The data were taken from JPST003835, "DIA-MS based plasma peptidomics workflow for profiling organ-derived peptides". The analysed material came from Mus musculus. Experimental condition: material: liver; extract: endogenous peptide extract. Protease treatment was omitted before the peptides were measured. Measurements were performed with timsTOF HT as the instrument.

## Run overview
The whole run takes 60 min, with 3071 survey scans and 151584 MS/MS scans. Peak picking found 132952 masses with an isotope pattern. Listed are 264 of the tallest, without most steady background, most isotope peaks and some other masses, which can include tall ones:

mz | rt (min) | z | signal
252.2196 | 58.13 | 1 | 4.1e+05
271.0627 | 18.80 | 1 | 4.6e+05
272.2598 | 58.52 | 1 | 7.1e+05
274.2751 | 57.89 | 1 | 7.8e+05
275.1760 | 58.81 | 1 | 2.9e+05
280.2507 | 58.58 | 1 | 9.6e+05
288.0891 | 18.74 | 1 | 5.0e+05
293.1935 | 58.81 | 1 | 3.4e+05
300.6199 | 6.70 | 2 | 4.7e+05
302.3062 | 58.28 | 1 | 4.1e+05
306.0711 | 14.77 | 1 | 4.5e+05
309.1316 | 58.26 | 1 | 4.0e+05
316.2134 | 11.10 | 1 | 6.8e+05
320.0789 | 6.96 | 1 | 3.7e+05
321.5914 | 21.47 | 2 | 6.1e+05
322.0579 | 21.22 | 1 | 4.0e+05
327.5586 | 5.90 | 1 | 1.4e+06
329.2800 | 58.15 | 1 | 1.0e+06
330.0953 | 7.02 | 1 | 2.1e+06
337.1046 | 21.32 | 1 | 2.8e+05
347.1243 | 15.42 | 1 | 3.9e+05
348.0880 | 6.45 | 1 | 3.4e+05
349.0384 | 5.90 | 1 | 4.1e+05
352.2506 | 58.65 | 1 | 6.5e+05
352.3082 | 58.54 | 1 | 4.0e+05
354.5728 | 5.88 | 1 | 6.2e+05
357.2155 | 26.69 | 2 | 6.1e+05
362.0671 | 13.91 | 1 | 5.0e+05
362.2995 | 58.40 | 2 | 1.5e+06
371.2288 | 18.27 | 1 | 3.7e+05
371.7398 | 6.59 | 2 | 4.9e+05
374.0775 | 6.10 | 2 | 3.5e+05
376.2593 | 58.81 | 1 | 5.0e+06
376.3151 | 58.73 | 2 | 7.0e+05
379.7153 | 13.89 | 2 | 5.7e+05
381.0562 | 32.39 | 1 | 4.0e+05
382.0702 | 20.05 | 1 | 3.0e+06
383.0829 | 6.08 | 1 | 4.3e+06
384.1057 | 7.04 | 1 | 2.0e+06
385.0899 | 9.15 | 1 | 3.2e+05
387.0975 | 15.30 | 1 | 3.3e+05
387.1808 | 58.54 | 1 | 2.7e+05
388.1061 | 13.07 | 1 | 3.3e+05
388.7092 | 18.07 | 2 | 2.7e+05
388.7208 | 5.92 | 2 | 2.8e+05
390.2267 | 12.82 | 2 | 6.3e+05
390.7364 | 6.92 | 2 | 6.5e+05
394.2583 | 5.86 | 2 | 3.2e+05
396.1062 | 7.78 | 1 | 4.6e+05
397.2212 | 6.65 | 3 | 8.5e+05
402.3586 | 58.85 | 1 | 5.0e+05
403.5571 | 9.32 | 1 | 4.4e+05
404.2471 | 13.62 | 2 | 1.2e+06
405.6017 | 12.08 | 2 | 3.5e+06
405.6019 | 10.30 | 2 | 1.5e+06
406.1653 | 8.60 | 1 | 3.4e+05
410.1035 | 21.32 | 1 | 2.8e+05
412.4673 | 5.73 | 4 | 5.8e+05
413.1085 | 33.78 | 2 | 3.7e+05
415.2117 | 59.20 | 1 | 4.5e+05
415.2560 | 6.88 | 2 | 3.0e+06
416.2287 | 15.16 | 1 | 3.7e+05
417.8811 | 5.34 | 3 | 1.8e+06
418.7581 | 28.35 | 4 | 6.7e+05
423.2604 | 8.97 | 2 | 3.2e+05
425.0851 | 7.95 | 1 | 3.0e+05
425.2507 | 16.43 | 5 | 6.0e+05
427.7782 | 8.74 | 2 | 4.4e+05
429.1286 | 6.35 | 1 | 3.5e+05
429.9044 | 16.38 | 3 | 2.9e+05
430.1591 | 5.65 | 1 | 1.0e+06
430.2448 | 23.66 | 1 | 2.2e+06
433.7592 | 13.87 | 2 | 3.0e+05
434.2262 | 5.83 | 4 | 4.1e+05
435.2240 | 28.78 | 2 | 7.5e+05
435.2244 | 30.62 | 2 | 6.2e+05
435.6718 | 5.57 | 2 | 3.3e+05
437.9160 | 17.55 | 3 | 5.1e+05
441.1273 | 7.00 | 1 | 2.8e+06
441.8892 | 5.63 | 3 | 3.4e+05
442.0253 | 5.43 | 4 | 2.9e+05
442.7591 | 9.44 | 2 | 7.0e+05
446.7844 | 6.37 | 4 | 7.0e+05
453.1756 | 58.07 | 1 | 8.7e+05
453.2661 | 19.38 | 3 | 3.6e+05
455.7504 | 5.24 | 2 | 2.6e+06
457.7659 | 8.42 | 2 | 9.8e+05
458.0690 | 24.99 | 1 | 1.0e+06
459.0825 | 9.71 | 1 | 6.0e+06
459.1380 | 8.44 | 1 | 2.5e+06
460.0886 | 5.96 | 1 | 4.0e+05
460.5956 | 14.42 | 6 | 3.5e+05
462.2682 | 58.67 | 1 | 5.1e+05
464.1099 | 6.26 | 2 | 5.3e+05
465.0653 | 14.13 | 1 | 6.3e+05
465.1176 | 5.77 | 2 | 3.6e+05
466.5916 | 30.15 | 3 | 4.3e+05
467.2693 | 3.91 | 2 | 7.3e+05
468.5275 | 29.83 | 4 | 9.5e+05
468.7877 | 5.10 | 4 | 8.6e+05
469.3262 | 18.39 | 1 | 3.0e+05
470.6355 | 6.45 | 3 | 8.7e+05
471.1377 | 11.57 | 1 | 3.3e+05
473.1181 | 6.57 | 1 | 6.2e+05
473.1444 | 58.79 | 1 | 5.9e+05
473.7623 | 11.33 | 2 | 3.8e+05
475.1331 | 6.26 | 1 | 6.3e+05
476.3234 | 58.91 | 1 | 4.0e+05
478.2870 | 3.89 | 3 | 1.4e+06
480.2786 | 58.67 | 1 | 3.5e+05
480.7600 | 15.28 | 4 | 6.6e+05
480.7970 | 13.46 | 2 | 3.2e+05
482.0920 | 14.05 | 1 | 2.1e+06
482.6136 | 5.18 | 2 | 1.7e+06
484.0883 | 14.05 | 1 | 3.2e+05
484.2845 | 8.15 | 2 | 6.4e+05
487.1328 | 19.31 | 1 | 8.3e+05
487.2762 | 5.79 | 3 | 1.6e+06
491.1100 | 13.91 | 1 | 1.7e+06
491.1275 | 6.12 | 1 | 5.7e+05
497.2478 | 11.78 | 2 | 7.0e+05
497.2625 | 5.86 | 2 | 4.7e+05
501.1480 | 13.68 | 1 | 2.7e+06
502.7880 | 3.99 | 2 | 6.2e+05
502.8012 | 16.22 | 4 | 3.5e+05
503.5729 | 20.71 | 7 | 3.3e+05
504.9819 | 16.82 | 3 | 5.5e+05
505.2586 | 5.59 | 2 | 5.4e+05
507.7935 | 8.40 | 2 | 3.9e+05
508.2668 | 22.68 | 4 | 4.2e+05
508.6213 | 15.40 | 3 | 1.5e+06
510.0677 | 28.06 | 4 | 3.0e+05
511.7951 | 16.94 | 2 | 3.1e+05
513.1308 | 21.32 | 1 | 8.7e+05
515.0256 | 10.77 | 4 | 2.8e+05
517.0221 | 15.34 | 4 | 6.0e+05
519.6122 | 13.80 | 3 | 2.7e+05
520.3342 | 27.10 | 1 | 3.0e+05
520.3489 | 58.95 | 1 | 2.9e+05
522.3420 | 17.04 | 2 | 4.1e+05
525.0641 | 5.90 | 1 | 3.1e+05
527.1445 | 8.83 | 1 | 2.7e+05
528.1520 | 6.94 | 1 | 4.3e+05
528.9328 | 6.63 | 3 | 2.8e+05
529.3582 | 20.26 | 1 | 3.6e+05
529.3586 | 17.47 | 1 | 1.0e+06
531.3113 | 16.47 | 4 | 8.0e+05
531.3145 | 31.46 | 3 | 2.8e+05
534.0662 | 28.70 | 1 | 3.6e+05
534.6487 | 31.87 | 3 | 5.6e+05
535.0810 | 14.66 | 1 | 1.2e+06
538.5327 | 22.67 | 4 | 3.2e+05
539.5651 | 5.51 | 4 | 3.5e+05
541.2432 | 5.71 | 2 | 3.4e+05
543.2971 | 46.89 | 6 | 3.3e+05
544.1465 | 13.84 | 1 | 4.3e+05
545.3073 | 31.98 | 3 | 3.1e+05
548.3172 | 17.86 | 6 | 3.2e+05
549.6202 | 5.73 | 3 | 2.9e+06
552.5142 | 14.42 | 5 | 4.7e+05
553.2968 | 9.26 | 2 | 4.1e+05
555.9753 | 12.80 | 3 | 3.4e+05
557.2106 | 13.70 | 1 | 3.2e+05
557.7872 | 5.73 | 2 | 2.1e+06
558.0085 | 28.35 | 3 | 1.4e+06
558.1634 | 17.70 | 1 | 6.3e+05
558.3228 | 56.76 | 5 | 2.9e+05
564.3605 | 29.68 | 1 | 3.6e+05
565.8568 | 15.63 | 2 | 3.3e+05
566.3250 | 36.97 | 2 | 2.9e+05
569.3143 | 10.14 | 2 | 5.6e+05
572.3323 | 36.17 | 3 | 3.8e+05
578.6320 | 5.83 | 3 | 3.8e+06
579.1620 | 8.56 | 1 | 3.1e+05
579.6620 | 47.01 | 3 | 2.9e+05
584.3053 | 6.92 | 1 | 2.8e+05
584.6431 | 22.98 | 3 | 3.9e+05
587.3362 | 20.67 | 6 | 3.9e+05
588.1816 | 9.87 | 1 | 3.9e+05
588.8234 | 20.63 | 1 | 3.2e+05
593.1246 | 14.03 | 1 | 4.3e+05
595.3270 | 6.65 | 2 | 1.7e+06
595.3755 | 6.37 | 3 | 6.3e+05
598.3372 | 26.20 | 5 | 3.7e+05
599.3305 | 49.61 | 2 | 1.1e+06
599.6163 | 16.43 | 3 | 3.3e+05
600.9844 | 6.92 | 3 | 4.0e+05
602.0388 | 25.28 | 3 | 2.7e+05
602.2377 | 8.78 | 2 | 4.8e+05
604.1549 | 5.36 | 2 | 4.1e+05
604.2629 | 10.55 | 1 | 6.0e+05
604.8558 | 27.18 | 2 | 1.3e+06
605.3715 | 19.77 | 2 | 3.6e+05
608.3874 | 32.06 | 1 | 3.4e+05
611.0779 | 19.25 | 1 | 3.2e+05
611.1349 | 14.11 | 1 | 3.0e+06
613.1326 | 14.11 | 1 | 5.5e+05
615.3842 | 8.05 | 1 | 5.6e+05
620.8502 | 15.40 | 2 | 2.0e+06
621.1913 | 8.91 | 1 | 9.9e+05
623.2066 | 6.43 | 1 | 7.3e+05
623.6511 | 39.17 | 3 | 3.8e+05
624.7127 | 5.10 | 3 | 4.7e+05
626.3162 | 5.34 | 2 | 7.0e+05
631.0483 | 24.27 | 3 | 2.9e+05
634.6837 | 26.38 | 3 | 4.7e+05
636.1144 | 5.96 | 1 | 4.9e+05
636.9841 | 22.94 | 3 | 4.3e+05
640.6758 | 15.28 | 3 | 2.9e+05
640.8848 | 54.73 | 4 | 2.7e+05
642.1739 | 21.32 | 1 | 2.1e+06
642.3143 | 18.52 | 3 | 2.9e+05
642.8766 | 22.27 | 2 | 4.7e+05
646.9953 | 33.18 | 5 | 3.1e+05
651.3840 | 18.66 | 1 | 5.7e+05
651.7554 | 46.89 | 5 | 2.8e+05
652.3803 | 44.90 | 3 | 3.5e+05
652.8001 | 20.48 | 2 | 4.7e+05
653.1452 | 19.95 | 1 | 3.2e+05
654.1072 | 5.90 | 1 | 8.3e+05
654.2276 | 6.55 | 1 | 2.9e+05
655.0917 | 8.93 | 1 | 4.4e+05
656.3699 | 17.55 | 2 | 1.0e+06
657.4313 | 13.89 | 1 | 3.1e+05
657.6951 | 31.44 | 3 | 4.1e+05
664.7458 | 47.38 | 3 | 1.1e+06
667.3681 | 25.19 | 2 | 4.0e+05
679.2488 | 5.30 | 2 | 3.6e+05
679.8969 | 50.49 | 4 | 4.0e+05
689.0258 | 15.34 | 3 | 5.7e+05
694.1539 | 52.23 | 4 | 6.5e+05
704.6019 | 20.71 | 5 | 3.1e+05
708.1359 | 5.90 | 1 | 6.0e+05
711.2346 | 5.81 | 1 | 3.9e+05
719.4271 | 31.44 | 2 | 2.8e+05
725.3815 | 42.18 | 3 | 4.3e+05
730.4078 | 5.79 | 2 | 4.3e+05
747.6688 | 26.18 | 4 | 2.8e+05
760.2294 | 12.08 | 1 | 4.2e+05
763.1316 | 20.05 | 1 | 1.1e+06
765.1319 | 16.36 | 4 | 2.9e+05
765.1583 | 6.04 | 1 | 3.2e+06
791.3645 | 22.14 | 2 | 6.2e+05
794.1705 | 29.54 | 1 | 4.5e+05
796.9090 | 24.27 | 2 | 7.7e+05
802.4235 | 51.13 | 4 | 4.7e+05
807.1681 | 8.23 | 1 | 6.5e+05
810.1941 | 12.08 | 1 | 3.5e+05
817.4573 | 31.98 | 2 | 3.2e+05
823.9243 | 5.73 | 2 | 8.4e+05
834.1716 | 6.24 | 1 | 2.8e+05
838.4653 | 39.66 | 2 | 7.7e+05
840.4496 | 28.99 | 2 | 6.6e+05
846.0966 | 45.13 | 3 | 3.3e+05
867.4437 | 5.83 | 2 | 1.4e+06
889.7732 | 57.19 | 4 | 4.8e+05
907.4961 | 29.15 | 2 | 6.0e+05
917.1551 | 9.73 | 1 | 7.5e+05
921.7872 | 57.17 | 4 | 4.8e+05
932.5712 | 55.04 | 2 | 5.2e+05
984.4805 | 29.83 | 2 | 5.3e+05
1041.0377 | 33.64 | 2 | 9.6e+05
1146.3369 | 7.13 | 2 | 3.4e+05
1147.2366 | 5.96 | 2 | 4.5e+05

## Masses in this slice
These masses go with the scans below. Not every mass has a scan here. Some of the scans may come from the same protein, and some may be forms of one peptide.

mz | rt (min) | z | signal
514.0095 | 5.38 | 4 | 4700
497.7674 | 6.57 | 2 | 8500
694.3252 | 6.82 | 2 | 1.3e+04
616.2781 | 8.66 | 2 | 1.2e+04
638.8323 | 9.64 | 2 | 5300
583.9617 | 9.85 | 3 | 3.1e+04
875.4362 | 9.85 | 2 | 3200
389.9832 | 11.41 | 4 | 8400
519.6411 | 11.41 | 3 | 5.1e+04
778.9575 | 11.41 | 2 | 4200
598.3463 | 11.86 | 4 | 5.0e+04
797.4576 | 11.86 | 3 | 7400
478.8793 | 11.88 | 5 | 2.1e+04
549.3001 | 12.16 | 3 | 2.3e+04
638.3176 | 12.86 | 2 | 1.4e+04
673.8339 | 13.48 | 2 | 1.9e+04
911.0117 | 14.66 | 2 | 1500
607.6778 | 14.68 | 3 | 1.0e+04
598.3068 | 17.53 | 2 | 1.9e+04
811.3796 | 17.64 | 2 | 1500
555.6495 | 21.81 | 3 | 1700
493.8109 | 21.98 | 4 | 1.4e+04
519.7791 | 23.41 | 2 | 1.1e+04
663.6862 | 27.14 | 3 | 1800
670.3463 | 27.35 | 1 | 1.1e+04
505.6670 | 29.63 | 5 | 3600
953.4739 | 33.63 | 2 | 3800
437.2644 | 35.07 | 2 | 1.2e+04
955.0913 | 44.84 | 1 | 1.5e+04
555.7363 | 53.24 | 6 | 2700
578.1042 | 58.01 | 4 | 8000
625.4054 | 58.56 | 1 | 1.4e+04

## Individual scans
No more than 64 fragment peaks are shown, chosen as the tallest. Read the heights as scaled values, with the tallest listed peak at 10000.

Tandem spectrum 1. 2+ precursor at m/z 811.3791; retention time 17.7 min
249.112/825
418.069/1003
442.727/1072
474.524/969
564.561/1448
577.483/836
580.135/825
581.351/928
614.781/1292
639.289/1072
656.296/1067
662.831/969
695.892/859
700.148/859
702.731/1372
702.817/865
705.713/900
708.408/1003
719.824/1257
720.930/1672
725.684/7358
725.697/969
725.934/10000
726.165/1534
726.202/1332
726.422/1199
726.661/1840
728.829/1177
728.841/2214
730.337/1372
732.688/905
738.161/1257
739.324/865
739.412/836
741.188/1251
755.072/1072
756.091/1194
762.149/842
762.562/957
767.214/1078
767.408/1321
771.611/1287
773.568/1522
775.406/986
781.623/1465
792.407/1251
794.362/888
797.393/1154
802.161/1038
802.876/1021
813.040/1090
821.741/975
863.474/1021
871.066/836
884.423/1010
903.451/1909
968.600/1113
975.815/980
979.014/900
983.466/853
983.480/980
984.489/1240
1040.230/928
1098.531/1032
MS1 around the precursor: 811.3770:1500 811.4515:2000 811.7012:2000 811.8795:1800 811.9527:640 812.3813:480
Fragment matches:
mz,ion
656.296,b12-NH3 2+
719.824,b13-H2O 2+
728.841,b13 2+
739.324,b7-NH3
802.876,prec-NH3 2+
884.423,b8
983.480,b9
1098.531,b10
Proposed peptide: SRTEQGPQVDETQF
Probability correct: 90%

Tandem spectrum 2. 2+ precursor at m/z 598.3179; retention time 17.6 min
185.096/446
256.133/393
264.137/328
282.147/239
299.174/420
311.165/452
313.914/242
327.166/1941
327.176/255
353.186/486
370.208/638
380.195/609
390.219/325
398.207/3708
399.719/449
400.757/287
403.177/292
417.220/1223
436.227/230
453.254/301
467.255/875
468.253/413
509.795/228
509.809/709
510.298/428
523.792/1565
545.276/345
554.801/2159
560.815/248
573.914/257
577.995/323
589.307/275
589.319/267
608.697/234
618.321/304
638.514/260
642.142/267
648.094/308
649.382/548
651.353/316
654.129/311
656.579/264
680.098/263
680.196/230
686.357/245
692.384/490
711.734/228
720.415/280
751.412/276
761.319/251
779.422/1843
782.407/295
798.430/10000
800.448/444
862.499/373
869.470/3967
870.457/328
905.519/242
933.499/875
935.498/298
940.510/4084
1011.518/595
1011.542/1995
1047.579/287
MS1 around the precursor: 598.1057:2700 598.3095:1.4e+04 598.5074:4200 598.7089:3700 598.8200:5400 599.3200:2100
Fragment matches:
mz,ion
256.133,b3
299.174,a4
327.166,b4
370.208,a5
380.195,b5-H2O
390.219,b8 2+
398.207,b5
399.719,y7 2+
417.220,y4
467.255,b10 2+
523.792,b11 2+
545.276,y5
554.801,y11 2+
589.307,prec-H2O 2+
649.382,int. PRQPGL
651.353,b7
779.422,b8
798.430,y7
869.470,y8
933.499,b10
940.510,y9
1011.542,y10
Proposed peptide: SPAAAPRQPGLM
Probability correct: 99%

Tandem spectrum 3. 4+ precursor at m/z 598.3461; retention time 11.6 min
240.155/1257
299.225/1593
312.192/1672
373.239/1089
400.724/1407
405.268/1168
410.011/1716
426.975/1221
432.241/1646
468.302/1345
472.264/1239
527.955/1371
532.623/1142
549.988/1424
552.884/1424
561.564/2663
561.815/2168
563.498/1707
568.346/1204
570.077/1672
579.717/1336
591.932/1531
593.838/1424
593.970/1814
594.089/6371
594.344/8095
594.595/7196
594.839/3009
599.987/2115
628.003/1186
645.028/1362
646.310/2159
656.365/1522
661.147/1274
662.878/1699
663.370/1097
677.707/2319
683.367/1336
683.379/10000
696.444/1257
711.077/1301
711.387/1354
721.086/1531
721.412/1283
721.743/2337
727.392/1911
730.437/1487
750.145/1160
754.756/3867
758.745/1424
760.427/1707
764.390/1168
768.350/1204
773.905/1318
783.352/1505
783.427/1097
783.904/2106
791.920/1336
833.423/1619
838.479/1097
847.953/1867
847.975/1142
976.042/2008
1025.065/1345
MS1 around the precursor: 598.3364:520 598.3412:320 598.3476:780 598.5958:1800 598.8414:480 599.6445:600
Fragment matches:
mz,ion
312.192,int. TLP
405.268,b7 2+
527.955,y13 3+
568.346,b5
593.838,prec-H2O 4+
594.089,prec-NH3 4+
594.344,prec-NH3 4+ isotope
594.595,prec-NH3 4+ 2nd isotope
662.878,y11 2+
683.379,y17 3+
696.444,b6
721.086,y18 3+
727.392,y12 2+
754.756,y19 3+
847.953,y14 2+
976.042,y16 2+
Proposed peptide: KTLPQKIQELKGSQERHKEL
Probability correct: 90%

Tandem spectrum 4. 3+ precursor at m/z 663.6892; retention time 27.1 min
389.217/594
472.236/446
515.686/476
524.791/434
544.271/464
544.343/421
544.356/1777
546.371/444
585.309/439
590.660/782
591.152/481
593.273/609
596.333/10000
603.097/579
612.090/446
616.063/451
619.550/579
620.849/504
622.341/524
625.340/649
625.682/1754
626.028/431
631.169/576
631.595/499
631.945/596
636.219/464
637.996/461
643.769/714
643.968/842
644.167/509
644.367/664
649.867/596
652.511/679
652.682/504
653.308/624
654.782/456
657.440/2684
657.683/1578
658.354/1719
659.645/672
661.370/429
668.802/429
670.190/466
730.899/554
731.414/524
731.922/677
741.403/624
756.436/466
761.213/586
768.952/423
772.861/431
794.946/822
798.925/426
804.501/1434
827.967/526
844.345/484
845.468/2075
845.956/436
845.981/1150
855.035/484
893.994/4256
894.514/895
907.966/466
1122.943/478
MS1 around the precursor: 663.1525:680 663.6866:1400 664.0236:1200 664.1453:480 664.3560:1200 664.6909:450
Fragment matches:
mz,ion
389.217,int. FIQ
544.356,y4
593.273,b10 2+
596.333,y14 3+
625.340,y15 3+
657.440,y5
657.683,prec-H2O 3+
794.946,y12 2+
804.501,y6
845.468,y13 2+
893.994,y14 2+
907.966,b15 2+
Proposed peptide: DSPTQEREELFIQKLR
Probability correct: 90%

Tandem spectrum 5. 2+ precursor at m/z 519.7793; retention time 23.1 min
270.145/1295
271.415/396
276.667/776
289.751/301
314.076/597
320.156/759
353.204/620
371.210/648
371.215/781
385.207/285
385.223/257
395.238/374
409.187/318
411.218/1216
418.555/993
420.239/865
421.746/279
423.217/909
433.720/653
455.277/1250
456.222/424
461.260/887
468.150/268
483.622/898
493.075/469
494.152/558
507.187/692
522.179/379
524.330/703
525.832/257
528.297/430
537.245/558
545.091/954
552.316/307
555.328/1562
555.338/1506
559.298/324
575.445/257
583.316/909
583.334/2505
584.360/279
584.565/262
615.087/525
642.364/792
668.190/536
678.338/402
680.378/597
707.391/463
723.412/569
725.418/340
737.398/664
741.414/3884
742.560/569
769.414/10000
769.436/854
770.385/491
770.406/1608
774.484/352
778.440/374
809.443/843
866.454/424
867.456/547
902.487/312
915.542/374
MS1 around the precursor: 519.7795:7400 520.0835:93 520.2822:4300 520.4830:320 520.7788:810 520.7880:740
Fragment matches:
mz,ion
270.145,y3
385.207,b6 2+
455.277,b4
456.222,y4
555.338,a5
583.334,b5
741.414,a6
769.414,b6
866.454,b7
Proposed peptide: GRQLQWPPG
Probability correct: 70%

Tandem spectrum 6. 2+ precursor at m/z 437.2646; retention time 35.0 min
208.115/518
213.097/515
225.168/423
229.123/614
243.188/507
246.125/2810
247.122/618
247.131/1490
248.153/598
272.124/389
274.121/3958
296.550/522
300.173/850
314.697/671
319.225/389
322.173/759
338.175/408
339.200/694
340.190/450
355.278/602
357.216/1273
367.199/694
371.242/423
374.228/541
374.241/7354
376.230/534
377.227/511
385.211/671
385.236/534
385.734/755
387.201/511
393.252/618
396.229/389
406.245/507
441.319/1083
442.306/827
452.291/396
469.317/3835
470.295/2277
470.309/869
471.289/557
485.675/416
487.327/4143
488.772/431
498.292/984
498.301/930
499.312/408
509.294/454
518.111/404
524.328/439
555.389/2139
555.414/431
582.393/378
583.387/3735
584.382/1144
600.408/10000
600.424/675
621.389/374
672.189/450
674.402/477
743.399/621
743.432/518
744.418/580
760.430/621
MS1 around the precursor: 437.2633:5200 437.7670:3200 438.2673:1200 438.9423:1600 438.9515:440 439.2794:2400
Fragment matches:
mz,ion
229.123,y2-NH3
246.125,a2
274.121,b2
300.173,int. WL
314.697,b5 2+
357.216,y3-NH3
374.241,y3
385.236,y6-NH3 2+
387.201,b3
469.317,y4-H2O
470.295,y4-NH3
487.327,y4
583.387,y5-NH3
600.408,y5
Proposed peptide: SWLIKNL
Probability correct: 70%

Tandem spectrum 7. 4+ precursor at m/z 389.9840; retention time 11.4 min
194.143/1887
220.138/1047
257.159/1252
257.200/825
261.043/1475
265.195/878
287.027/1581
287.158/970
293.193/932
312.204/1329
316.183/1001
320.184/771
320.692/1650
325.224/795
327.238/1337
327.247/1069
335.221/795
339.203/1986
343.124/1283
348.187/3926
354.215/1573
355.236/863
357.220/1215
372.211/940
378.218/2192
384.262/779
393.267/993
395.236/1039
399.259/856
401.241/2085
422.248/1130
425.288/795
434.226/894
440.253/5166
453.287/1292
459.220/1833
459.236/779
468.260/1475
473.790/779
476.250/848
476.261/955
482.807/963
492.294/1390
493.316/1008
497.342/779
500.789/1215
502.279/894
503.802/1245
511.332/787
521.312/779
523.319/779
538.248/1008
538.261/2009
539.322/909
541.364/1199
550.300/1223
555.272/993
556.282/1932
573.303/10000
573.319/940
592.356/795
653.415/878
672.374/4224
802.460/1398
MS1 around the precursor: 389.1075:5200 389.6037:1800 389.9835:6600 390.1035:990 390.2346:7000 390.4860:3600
Fragment matches:
mz,ion
287.158,y5 2+
320.692,b6-H2O 2+
325.224,int. KVP
339.203,b3-H2O
348.187,y3
354.215,int. PQK
357.220,b3
401.241,int. TVTV
440.253,b4-H2O
453.287,int. KVPQ
459.220,y4-NH3
468.260,int. PQKN
476.250,y4
492.294,y9-NH3 2+
500.789,y9 2+
539.322,b5-H2O
556.282,y5-NH3
573.303,y5
672.374,y6
Proposed peptide: EVKTVTVKVPQKNS
Probability correct: 90%

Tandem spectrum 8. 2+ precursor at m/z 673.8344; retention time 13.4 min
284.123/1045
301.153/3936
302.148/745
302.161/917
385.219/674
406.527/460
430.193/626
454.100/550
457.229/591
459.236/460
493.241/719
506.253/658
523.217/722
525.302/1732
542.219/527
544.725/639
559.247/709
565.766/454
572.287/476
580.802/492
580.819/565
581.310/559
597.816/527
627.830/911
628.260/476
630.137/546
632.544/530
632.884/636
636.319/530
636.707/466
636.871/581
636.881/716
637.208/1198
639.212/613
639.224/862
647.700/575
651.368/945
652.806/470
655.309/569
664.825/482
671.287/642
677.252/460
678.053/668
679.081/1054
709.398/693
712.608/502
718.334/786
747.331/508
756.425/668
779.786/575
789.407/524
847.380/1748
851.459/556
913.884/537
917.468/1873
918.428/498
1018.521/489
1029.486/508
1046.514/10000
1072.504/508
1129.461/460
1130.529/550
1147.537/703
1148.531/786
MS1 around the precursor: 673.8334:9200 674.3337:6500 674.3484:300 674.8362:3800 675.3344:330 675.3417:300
Fragment matches:
mz,ion
284.123,y3-NH3
301.153,y3
430.193,y4
459.236,b8 2+
525.302,b5
572.287,b10 2+
636.319,b11 2+
664.825,prec-H2O 2+
718.334,int. PDITYQ
789.407,b7
917.468,b8
918.428,y8-NH3
1018.521,a9
1029.486,b9-NH3
1046.514,b9
1147.537,y10
1148.531,y10 isotope
Proposed peptide: AKPDITYQEPQG
Probability correct: 99%

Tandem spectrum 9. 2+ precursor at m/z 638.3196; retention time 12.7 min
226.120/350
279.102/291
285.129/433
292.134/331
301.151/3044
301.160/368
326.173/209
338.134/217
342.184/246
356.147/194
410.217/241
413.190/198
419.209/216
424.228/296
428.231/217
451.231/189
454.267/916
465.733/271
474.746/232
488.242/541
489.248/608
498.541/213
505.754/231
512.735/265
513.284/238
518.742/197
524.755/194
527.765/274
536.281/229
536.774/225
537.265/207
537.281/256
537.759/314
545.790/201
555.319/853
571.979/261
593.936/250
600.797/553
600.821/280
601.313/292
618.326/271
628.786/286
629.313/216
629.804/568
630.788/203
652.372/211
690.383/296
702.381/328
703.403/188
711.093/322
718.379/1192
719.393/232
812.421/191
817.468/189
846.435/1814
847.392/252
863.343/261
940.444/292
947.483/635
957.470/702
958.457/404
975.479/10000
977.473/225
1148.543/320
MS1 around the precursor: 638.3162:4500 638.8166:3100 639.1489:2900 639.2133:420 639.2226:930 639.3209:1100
Relative to scan 8, the neutral mass is about 71.03 Da lighter. Recurring here: that scan's y3. Shifted by that mass, divided by the ion's charge: that scan's b5 to 454.267 (b4 here), b7 to 718.379 (b6 here), b8 to 846.435 (b7 here), b9 to 975.479 (b8 here), b10 2+ to 536.774 (b9 2+ here).
Fragment matches:
mz,ion
226.120,int. PQ
301.151,y3
326.173,int. PDI
454.267,b4
488.242,b8 2+
527.765,b9-H2O 2+
536.774,b9 2+
555.319,b5
600.797,b10 2+
629.313,prec-H2O 2+
629.804,prec-NH3 2+
690.383,a6
718.379,b6
846.435,b7
947.483,a8
957.470,b8-H2O
958.457,b8-NH3
975.479,b8
Proposed peptide: KPDITYQEPQG
Probability correct: 99%

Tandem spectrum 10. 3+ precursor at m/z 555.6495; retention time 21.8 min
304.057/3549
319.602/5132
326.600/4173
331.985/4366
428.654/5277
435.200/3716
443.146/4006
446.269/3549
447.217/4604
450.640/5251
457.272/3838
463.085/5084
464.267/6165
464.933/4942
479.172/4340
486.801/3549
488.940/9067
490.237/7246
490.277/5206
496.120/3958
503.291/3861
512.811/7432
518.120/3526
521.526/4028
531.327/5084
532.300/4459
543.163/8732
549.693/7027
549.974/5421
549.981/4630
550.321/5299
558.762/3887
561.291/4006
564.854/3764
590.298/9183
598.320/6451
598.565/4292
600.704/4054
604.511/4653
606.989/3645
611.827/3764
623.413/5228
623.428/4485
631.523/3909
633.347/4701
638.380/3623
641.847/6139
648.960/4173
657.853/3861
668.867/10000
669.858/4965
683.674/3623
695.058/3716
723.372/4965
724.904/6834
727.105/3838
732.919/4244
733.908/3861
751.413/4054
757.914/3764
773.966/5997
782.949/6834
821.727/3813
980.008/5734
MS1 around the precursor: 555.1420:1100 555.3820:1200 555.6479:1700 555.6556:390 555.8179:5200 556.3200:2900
Fragment matches:
mz,ion
446.269,y8-NH3 2+
503.291,y9-NH3 2+
549.974,prec-NH3 3+
590.298,b11 2+
623.428,y5
633.347,y11 2+
668.867,y12 2+
732.919,y13 2+
751.413,b14-NH3 2+
Proposed peptide: TVKAENNDGIHIILK
Probability correct: 90%

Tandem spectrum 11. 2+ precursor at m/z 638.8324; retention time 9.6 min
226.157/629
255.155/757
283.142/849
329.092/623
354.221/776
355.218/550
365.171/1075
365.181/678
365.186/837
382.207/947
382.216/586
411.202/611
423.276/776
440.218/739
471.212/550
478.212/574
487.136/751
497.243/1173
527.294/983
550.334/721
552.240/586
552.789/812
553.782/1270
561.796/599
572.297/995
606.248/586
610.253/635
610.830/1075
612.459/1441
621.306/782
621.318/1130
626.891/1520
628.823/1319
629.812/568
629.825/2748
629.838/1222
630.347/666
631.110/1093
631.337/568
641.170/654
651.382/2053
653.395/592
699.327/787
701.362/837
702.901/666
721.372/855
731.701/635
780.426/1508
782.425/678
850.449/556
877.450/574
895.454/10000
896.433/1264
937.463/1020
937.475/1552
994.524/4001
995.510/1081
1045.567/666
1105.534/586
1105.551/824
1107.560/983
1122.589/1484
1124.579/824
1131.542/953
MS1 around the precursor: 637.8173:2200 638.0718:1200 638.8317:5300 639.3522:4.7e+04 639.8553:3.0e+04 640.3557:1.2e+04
Fragment matches:
mz,ion
283.142,b3
365.181,b4-NH3
382.207,b4
440.218,int. PQVD
497.243,b5
550.334,y4
552.789,y9-H2O 2+
561.796,y9 2+
629.825,prec-H2O 2+
651.382,y5
780.426,y6
877.450,y7-H2O
895.454,y7
994.524,y8
1105.551,y9-NH3
1122.589,y9
Proposed peptide: GPQVDETQFKK
Probability correct: 99%

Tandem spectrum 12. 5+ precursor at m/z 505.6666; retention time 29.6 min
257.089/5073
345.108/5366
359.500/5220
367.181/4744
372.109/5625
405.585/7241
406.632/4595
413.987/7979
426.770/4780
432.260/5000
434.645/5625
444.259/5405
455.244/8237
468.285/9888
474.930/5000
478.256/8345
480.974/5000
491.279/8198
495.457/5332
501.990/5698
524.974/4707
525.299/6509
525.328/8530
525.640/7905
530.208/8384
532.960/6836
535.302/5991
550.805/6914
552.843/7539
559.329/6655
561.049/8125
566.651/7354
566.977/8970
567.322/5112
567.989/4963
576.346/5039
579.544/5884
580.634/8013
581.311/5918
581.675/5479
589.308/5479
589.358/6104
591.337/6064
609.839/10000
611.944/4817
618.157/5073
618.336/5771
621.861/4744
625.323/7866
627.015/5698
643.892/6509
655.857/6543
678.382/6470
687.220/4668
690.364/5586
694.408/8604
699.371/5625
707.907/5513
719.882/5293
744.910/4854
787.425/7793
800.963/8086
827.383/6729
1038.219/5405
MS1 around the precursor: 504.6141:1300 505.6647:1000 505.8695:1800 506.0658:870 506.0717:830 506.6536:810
Fragment matches:
mz,ion
455.244,y8 2+
581.311,y5
589.308,y10 2+
609.839,b10 2+
Proposed peptide: TQYKLQLKSQEMHSLQLKACF
Probability correct: 45%
Runners-up: SNTSTSTINRVHPSPASTVVTPTAV (confidence 5%)

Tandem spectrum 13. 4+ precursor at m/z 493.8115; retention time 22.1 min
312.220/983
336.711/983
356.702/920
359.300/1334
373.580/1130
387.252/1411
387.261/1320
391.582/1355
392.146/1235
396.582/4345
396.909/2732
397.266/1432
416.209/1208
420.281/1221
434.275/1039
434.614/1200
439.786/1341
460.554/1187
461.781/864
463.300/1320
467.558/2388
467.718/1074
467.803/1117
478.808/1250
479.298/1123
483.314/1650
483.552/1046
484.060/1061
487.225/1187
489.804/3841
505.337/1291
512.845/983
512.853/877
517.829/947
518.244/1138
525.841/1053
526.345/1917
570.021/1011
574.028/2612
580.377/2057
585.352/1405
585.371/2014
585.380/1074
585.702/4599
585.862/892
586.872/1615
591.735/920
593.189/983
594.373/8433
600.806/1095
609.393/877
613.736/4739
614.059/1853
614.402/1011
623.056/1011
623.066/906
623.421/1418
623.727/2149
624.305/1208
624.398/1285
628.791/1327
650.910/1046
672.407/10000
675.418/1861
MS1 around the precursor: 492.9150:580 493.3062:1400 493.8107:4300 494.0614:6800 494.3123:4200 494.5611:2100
Fragment matches:
mz,ion
336.711,y6 2+
396.582,b9 3+
434.275,b10 3+
461.781,y8 2+
525.841,b8 2+
585.371,b14 3+
585.862,b9-NH3 2+
594.373,b9 2+
623.066,b15 3+
650.910,b10 2+
672.407,y6
Proposed peptide: RRRRLAQIHIPRLSIS
Probability correct: 90%

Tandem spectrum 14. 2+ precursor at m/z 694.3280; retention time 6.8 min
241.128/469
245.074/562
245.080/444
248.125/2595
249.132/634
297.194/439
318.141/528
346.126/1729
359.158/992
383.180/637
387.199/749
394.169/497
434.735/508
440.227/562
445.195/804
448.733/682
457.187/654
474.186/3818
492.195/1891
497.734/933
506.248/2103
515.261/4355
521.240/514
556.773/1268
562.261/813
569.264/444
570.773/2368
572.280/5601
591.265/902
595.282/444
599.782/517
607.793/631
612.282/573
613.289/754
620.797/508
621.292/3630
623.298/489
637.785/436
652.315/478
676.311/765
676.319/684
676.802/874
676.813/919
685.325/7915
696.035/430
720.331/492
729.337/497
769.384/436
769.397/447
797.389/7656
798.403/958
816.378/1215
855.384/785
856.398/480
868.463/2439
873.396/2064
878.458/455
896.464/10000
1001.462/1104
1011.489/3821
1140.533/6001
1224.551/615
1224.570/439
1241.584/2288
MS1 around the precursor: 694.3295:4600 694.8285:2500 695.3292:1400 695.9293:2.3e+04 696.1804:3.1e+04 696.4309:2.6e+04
Fragment matches:
mz,ion
241.128,b2-NH3
245.080,int. DE
248.125,y2
346.126,int. DET
359.158,y3-H2O
387.199,b3
440.227,b8-NH3 2+
445.195,int. VDET
448.733,b8 2+
474.186,y4-H2O
492.195,y4
497.734,b9-NH3 2+
506.248,b9 2+
515.261,b4
562.261,b10-NH3 2+
570.773,b10 2+
572.280,b5
591.265,y5
612.282,b11-H2O 2+
621.292,b11 2+
652.315,b6-NH3
685.325,prec-H2O 2+
769.397,a7
797.389,b7
816.378,y7
855.384,y8-H2O
868.463,a8
873.396,y8
878.458,b8-H2O
896.464,b8
1001.462,y9
1011.489,b9
1140.533,b10
1224.551,b11-NH3
1241.584,b11
Proposed peptide: RTEQGPQVDETQ
Probability correct: 99%

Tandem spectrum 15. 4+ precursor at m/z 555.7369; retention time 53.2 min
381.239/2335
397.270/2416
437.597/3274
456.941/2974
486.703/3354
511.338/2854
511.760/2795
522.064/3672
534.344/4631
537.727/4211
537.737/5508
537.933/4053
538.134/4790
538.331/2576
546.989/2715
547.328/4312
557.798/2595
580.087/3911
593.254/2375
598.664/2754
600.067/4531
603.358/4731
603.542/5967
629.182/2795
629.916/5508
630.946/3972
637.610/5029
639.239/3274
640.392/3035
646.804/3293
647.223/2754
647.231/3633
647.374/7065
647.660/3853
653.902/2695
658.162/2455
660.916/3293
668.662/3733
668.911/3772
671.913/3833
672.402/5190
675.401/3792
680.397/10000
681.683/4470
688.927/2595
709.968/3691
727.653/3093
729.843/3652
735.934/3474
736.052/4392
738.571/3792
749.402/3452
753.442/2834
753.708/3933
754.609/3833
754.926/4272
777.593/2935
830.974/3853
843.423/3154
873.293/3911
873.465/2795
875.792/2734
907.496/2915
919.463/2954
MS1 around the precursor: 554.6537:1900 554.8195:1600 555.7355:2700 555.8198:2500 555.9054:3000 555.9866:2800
Fragment matches: -
Proposed peptide: none found

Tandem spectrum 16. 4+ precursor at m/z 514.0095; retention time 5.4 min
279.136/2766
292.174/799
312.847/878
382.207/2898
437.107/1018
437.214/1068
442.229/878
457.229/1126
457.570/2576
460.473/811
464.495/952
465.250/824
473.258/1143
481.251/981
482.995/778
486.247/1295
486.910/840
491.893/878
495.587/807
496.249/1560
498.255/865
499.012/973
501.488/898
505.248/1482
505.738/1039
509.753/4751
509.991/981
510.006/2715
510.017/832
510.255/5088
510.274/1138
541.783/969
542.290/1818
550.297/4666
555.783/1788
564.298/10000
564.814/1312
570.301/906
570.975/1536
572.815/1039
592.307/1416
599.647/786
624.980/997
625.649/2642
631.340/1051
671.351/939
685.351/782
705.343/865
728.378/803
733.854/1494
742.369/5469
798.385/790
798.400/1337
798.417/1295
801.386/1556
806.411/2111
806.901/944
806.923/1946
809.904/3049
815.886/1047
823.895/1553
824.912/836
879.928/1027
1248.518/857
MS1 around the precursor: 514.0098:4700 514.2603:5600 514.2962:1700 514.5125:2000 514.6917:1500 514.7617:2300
Fragment matches:
mz,ion
279.136,y2
457.229,b12 3+
509.753,prec-NH3 4+
510.006,prec-NH3 4+ isotope
510.255,prec-NH3 4+ 2nd isotope
555.783,b10-NH3 2+
564.298,b10 2+
570.301,y4
592.307,b15 3+
685.351,b12 2+
733.854,b13-NH3 2+
742.369,b13 2+
798.385,y6
823.895,b14 2+
Proposed peptide: YGKSQRRGGHQNNYKPY
Probability correct: 90%

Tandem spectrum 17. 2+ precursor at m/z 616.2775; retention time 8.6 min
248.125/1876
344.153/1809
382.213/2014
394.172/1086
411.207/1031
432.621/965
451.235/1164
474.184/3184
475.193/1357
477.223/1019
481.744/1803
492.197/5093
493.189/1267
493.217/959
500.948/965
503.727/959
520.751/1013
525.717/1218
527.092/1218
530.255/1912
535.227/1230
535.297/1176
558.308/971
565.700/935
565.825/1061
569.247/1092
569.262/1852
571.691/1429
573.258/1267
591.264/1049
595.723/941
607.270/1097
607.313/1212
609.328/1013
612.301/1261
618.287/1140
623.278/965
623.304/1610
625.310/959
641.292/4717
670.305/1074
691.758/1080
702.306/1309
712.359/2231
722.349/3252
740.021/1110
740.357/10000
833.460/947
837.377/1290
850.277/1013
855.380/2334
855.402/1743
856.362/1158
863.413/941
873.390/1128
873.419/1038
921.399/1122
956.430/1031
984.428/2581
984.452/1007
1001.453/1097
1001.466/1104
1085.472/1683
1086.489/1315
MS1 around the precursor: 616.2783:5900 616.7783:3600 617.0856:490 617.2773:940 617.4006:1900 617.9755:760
Compared with scan 14, the neutral mass is about 156.10 Da lighter. The peaks in common include that scan's y2, y4, y5, y8 and y9. Moved by the same mass: that scan's b7 to 641.292 (b6 here), b8 to 740.357 (b7 here), b9 to 855.380 (b8 here), b10 to 984.428 (b9 here), b11 to 1085.472 (b10 here).
Fragment matches:
mz,ion
248.125,y2
474.184,y4-H2O
492.197,y4
573.258,y5-H2O
591.264,y5
607.270,prec-H2O 2+
623.278,b6-H2O
641.292,b6
670.305,int. PQVDET
702.306,y6-NH3
712.359,a7
722.349,b7-H2O
740.357,b7
837.377,b8-H2O
855.380,b8
856.362,y8-NH3
873.390,y8
956.430,a9
984.428,b9
1001.453,y9
1085.472,b10
Proposed peptide: TEQGPQVDETQ
Probability correct: 99%

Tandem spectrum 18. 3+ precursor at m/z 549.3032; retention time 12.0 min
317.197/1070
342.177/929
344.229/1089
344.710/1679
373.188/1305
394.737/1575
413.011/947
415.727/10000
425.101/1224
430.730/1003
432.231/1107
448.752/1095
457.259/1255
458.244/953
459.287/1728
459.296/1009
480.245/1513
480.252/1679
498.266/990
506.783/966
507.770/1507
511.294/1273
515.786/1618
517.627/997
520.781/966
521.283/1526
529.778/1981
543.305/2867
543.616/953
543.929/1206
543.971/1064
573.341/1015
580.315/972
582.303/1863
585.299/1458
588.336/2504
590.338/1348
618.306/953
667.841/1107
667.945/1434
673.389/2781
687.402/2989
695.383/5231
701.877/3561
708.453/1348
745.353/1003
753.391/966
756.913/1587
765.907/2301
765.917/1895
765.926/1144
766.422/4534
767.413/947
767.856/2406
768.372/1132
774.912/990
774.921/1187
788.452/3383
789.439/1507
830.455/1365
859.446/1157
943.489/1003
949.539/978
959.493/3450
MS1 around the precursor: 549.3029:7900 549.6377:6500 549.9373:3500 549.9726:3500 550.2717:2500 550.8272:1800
Fragment matches:
mz,ion
344.229,int. SKK
394.737,y7 2+
459.296,y4
480.252,b8 2+
520.781,b9-H2O 2+
529.778,b9 2+
543.305,prec-H2O 3+
582.303,b5
585.299,b10-H2O 2+
588.336,y5
687.402,y6
695.383,b6
701.877,b12 2+
756.913,b13-H2O 2+
765.917,b13 2+
788.452,y7
959.493,b8
Proposed peptide: (pyro)-QKRADLYTVESKKP
Probability correct: 99%

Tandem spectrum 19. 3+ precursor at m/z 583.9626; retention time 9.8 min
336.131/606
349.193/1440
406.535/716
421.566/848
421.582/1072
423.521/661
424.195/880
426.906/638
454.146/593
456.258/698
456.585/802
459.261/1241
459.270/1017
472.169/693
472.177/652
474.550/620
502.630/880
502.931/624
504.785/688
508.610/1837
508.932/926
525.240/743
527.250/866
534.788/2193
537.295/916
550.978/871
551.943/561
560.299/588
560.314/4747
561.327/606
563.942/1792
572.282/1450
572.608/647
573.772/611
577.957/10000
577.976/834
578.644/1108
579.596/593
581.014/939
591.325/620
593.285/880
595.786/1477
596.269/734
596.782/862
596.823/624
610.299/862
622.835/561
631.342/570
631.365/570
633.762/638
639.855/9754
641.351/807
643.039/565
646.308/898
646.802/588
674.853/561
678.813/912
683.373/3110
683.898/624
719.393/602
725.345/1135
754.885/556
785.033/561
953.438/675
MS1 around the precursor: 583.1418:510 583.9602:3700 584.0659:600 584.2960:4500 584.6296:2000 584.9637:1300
Fragment matches:
mz,ion
349.193,y6 2+
424.195,int. HTGQ
459.270,y4
472.169,b5
508.610,y14 3+
527.250,b10 2+
534.788,y9 2+
560.314,y5
577.957,prec-H2O 3+
591.325,y10 2+
595.786,b11 2+
631.342,y11-NH3 2+
639.855,y11 2+
646.308,b12 2+
674.853,y12-NH3 2+
683.373,y12 2+
719.393,int. PIRNTH
Proposed peptide: (pyro)-QDSASPIRNTHTGQVR
Probability correct: 90%

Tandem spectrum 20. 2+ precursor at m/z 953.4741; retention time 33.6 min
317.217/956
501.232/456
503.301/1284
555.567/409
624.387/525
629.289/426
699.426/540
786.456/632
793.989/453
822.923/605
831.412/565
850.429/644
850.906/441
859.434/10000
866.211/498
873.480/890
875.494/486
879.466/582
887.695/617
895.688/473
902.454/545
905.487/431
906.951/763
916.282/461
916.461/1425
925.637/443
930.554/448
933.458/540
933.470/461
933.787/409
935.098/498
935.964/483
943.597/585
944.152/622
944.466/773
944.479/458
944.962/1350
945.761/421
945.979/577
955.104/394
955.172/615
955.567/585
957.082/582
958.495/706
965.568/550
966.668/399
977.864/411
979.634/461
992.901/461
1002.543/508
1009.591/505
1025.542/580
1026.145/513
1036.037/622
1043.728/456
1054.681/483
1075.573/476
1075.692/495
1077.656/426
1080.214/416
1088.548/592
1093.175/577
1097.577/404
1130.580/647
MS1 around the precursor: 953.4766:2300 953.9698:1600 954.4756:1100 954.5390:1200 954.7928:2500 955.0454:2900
Fragment matches:
mz,ion
317.217,y3
501.232,b5
503.301,y4
624.387,int. PVWKL
629.289,b6
699.426,y6
786.456,y7
850.429,y15-H2O 2+
850.906,b15-NH3 2+
859.434,y15 2+
873.480,y8
906.951,b16-H2O 2+
944.466,prec-H2O 2+
944.962,prec-NH3 2+
1002.543,y9
1130.580,y10
Proposed peptide: STPQSQFQESSPVWKLG
Probability correct: 99%

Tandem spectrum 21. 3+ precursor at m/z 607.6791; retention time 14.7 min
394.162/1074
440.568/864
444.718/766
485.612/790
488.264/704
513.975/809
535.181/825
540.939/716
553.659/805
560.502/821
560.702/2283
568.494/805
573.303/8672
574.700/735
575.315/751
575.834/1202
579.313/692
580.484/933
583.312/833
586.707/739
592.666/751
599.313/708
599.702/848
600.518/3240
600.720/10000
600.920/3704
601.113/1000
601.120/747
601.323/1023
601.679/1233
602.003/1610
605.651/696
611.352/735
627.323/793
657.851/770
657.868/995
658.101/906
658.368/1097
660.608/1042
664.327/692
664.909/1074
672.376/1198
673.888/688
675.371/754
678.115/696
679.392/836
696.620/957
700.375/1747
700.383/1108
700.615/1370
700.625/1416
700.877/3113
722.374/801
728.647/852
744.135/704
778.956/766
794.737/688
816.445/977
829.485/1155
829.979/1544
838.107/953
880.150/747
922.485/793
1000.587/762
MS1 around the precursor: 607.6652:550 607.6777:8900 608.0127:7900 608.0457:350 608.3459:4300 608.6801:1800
Fragment matches:
mz,ion
394.162,b3
573.303,y5
601.679,prec-H2O 3+
602.003,prec-NH3 3+
664.909,y12 2+
672.376,y6
722.374,b6
778.956,y14 2+
829.485,y15 2+
829.979,y15 2+ isotope
922.485,b8
1000.587,y9
Proposed peptide: YTEVKTVTVKVPQKNS
Probability correct: 99%

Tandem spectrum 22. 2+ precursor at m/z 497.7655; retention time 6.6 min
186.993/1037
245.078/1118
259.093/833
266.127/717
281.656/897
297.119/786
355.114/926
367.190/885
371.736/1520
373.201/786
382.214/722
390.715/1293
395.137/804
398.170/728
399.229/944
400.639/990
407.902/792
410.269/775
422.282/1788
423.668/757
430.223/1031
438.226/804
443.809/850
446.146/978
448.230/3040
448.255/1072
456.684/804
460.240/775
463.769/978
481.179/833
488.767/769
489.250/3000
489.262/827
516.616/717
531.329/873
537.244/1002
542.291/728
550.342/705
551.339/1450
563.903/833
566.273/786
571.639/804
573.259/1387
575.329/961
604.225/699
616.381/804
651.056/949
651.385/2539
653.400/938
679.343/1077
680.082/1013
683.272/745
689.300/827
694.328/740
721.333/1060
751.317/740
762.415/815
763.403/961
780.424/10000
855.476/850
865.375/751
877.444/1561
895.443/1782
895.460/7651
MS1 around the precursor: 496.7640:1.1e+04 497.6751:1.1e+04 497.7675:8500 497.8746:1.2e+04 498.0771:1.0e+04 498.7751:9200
Relative to scan 11, this peptide measures about 282.13 Da lighter. Shared peaks include scan 11's y4, y5, y6 and y7.
Fragment matches:
mz,ion
245.078,int. DE
390.715,y6 2+
422.282,y3
448.230,y7 2+
488.767,prec-H2O 2+
489.250,prec-NH3 2+
550.342,y4
573.259,b5
651.385,y5
762.415,y6-H2O
763.403,y6-NH3
780.424,y6
877.444,y7-H2O
895.460,y7
Proposed peptide: VDETQFKK
Probability correct: 99%

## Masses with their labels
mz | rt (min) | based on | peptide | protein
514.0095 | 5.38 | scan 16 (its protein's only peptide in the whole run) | YGKSQRRGGHQNNYKPY | Hnrnpab (rests on one peptide)
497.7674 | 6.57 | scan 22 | VDETQFKK | Aldh2
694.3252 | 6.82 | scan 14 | RTEQGPQVDETQ | Aldh2
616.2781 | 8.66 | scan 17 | TEQGPQVDETQ | Aldh2
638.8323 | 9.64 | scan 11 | GPQVDETQFKK | Aldh2
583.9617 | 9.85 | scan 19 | (pyro)-QDSASPIRNTHTGQVR | Ces2e
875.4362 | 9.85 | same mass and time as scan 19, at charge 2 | (pyro)-QDSASPIRNTHTGQVR | Ces2e
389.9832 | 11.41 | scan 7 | EVKTVTVKVPQKNS | Aldh2
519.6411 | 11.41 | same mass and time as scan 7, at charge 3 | EVKTVTVKVPQKNS | Aldh2
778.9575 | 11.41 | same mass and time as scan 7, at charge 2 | EVKTVTVKVPQKNS | Aldh2
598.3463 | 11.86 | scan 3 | KTLPQKIQELKGSQERHKEL | Ces2e
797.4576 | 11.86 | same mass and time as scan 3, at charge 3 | KTLPQKIQELKGSQERHKEL | Ces2e
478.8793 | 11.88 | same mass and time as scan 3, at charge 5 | KTLPQKIQELKGSQERHKEL | Ces2e
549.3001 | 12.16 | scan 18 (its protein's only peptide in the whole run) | (pyro)-QKRADLYTVESKKP | Nit2 (rests on one peptide)
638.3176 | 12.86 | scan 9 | KPDITYQEPQG | Chchd2
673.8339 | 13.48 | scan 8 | AKPDITYQEPQG | Chchd2
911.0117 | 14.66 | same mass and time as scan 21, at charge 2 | YTEVKTVTVKVPQKNS | Aldh2
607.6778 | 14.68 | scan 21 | YTEVKTVTVKVPQKNS | Aldh2
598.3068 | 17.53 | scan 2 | SPAAAPRQPGLM | Chchd2
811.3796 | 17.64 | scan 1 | SRTEQGPQVDETQF | Aldh2
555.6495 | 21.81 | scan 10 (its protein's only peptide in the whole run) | TVKAENNDGIHIILK | Ubp1 (rests on one peptide)
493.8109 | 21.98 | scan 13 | RRRRLAQIHIPRLSIS | Serpina1e
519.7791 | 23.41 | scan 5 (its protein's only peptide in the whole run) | GRQLQWPPG (uncertain) | Hint2, if the peptide is right (rests on one peptide)
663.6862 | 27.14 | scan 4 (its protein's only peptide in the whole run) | DSPTQEREELFIQKLR | Ppp2r5d (rests on one peptide)
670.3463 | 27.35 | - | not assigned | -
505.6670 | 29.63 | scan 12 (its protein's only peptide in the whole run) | TQYKLQLKSQEMHSLQLKACF (only a guess) | Trappc8, if the peptide is right (rests on one peptide)
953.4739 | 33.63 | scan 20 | STPQSQFQESSPVWKLG | Mcee
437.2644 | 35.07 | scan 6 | SWLIKNL (uncertain) | -
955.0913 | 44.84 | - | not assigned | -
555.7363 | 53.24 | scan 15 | not assigned | -
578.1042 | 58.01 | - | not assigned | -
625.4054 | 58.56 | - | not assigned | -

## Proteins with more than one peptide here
- Scans 1, 7, 11, 14, 17, 21 and 22: 7 peptides of Aldehyde dehydrogenase, mitochondrial (Aldh2, P47738). These scans cover residues 356-371 and 504-519 of its 519 residues.
- Scans 2, 8 and 9: 3 peptides of Coiled-coil-helix-coiled-coil-helix domain-containing protein 2 (Chchd2, Q9D1L0). These scans cover residues 45-56 and 93-104 of its 153 residues.
- Scans 3 and 19: 2 peptides of Pyrethroid hydrolase Ces2e (Ces2e, Q8BK48). These scans cover residues 27-42 and 540-559 of its 559 residues.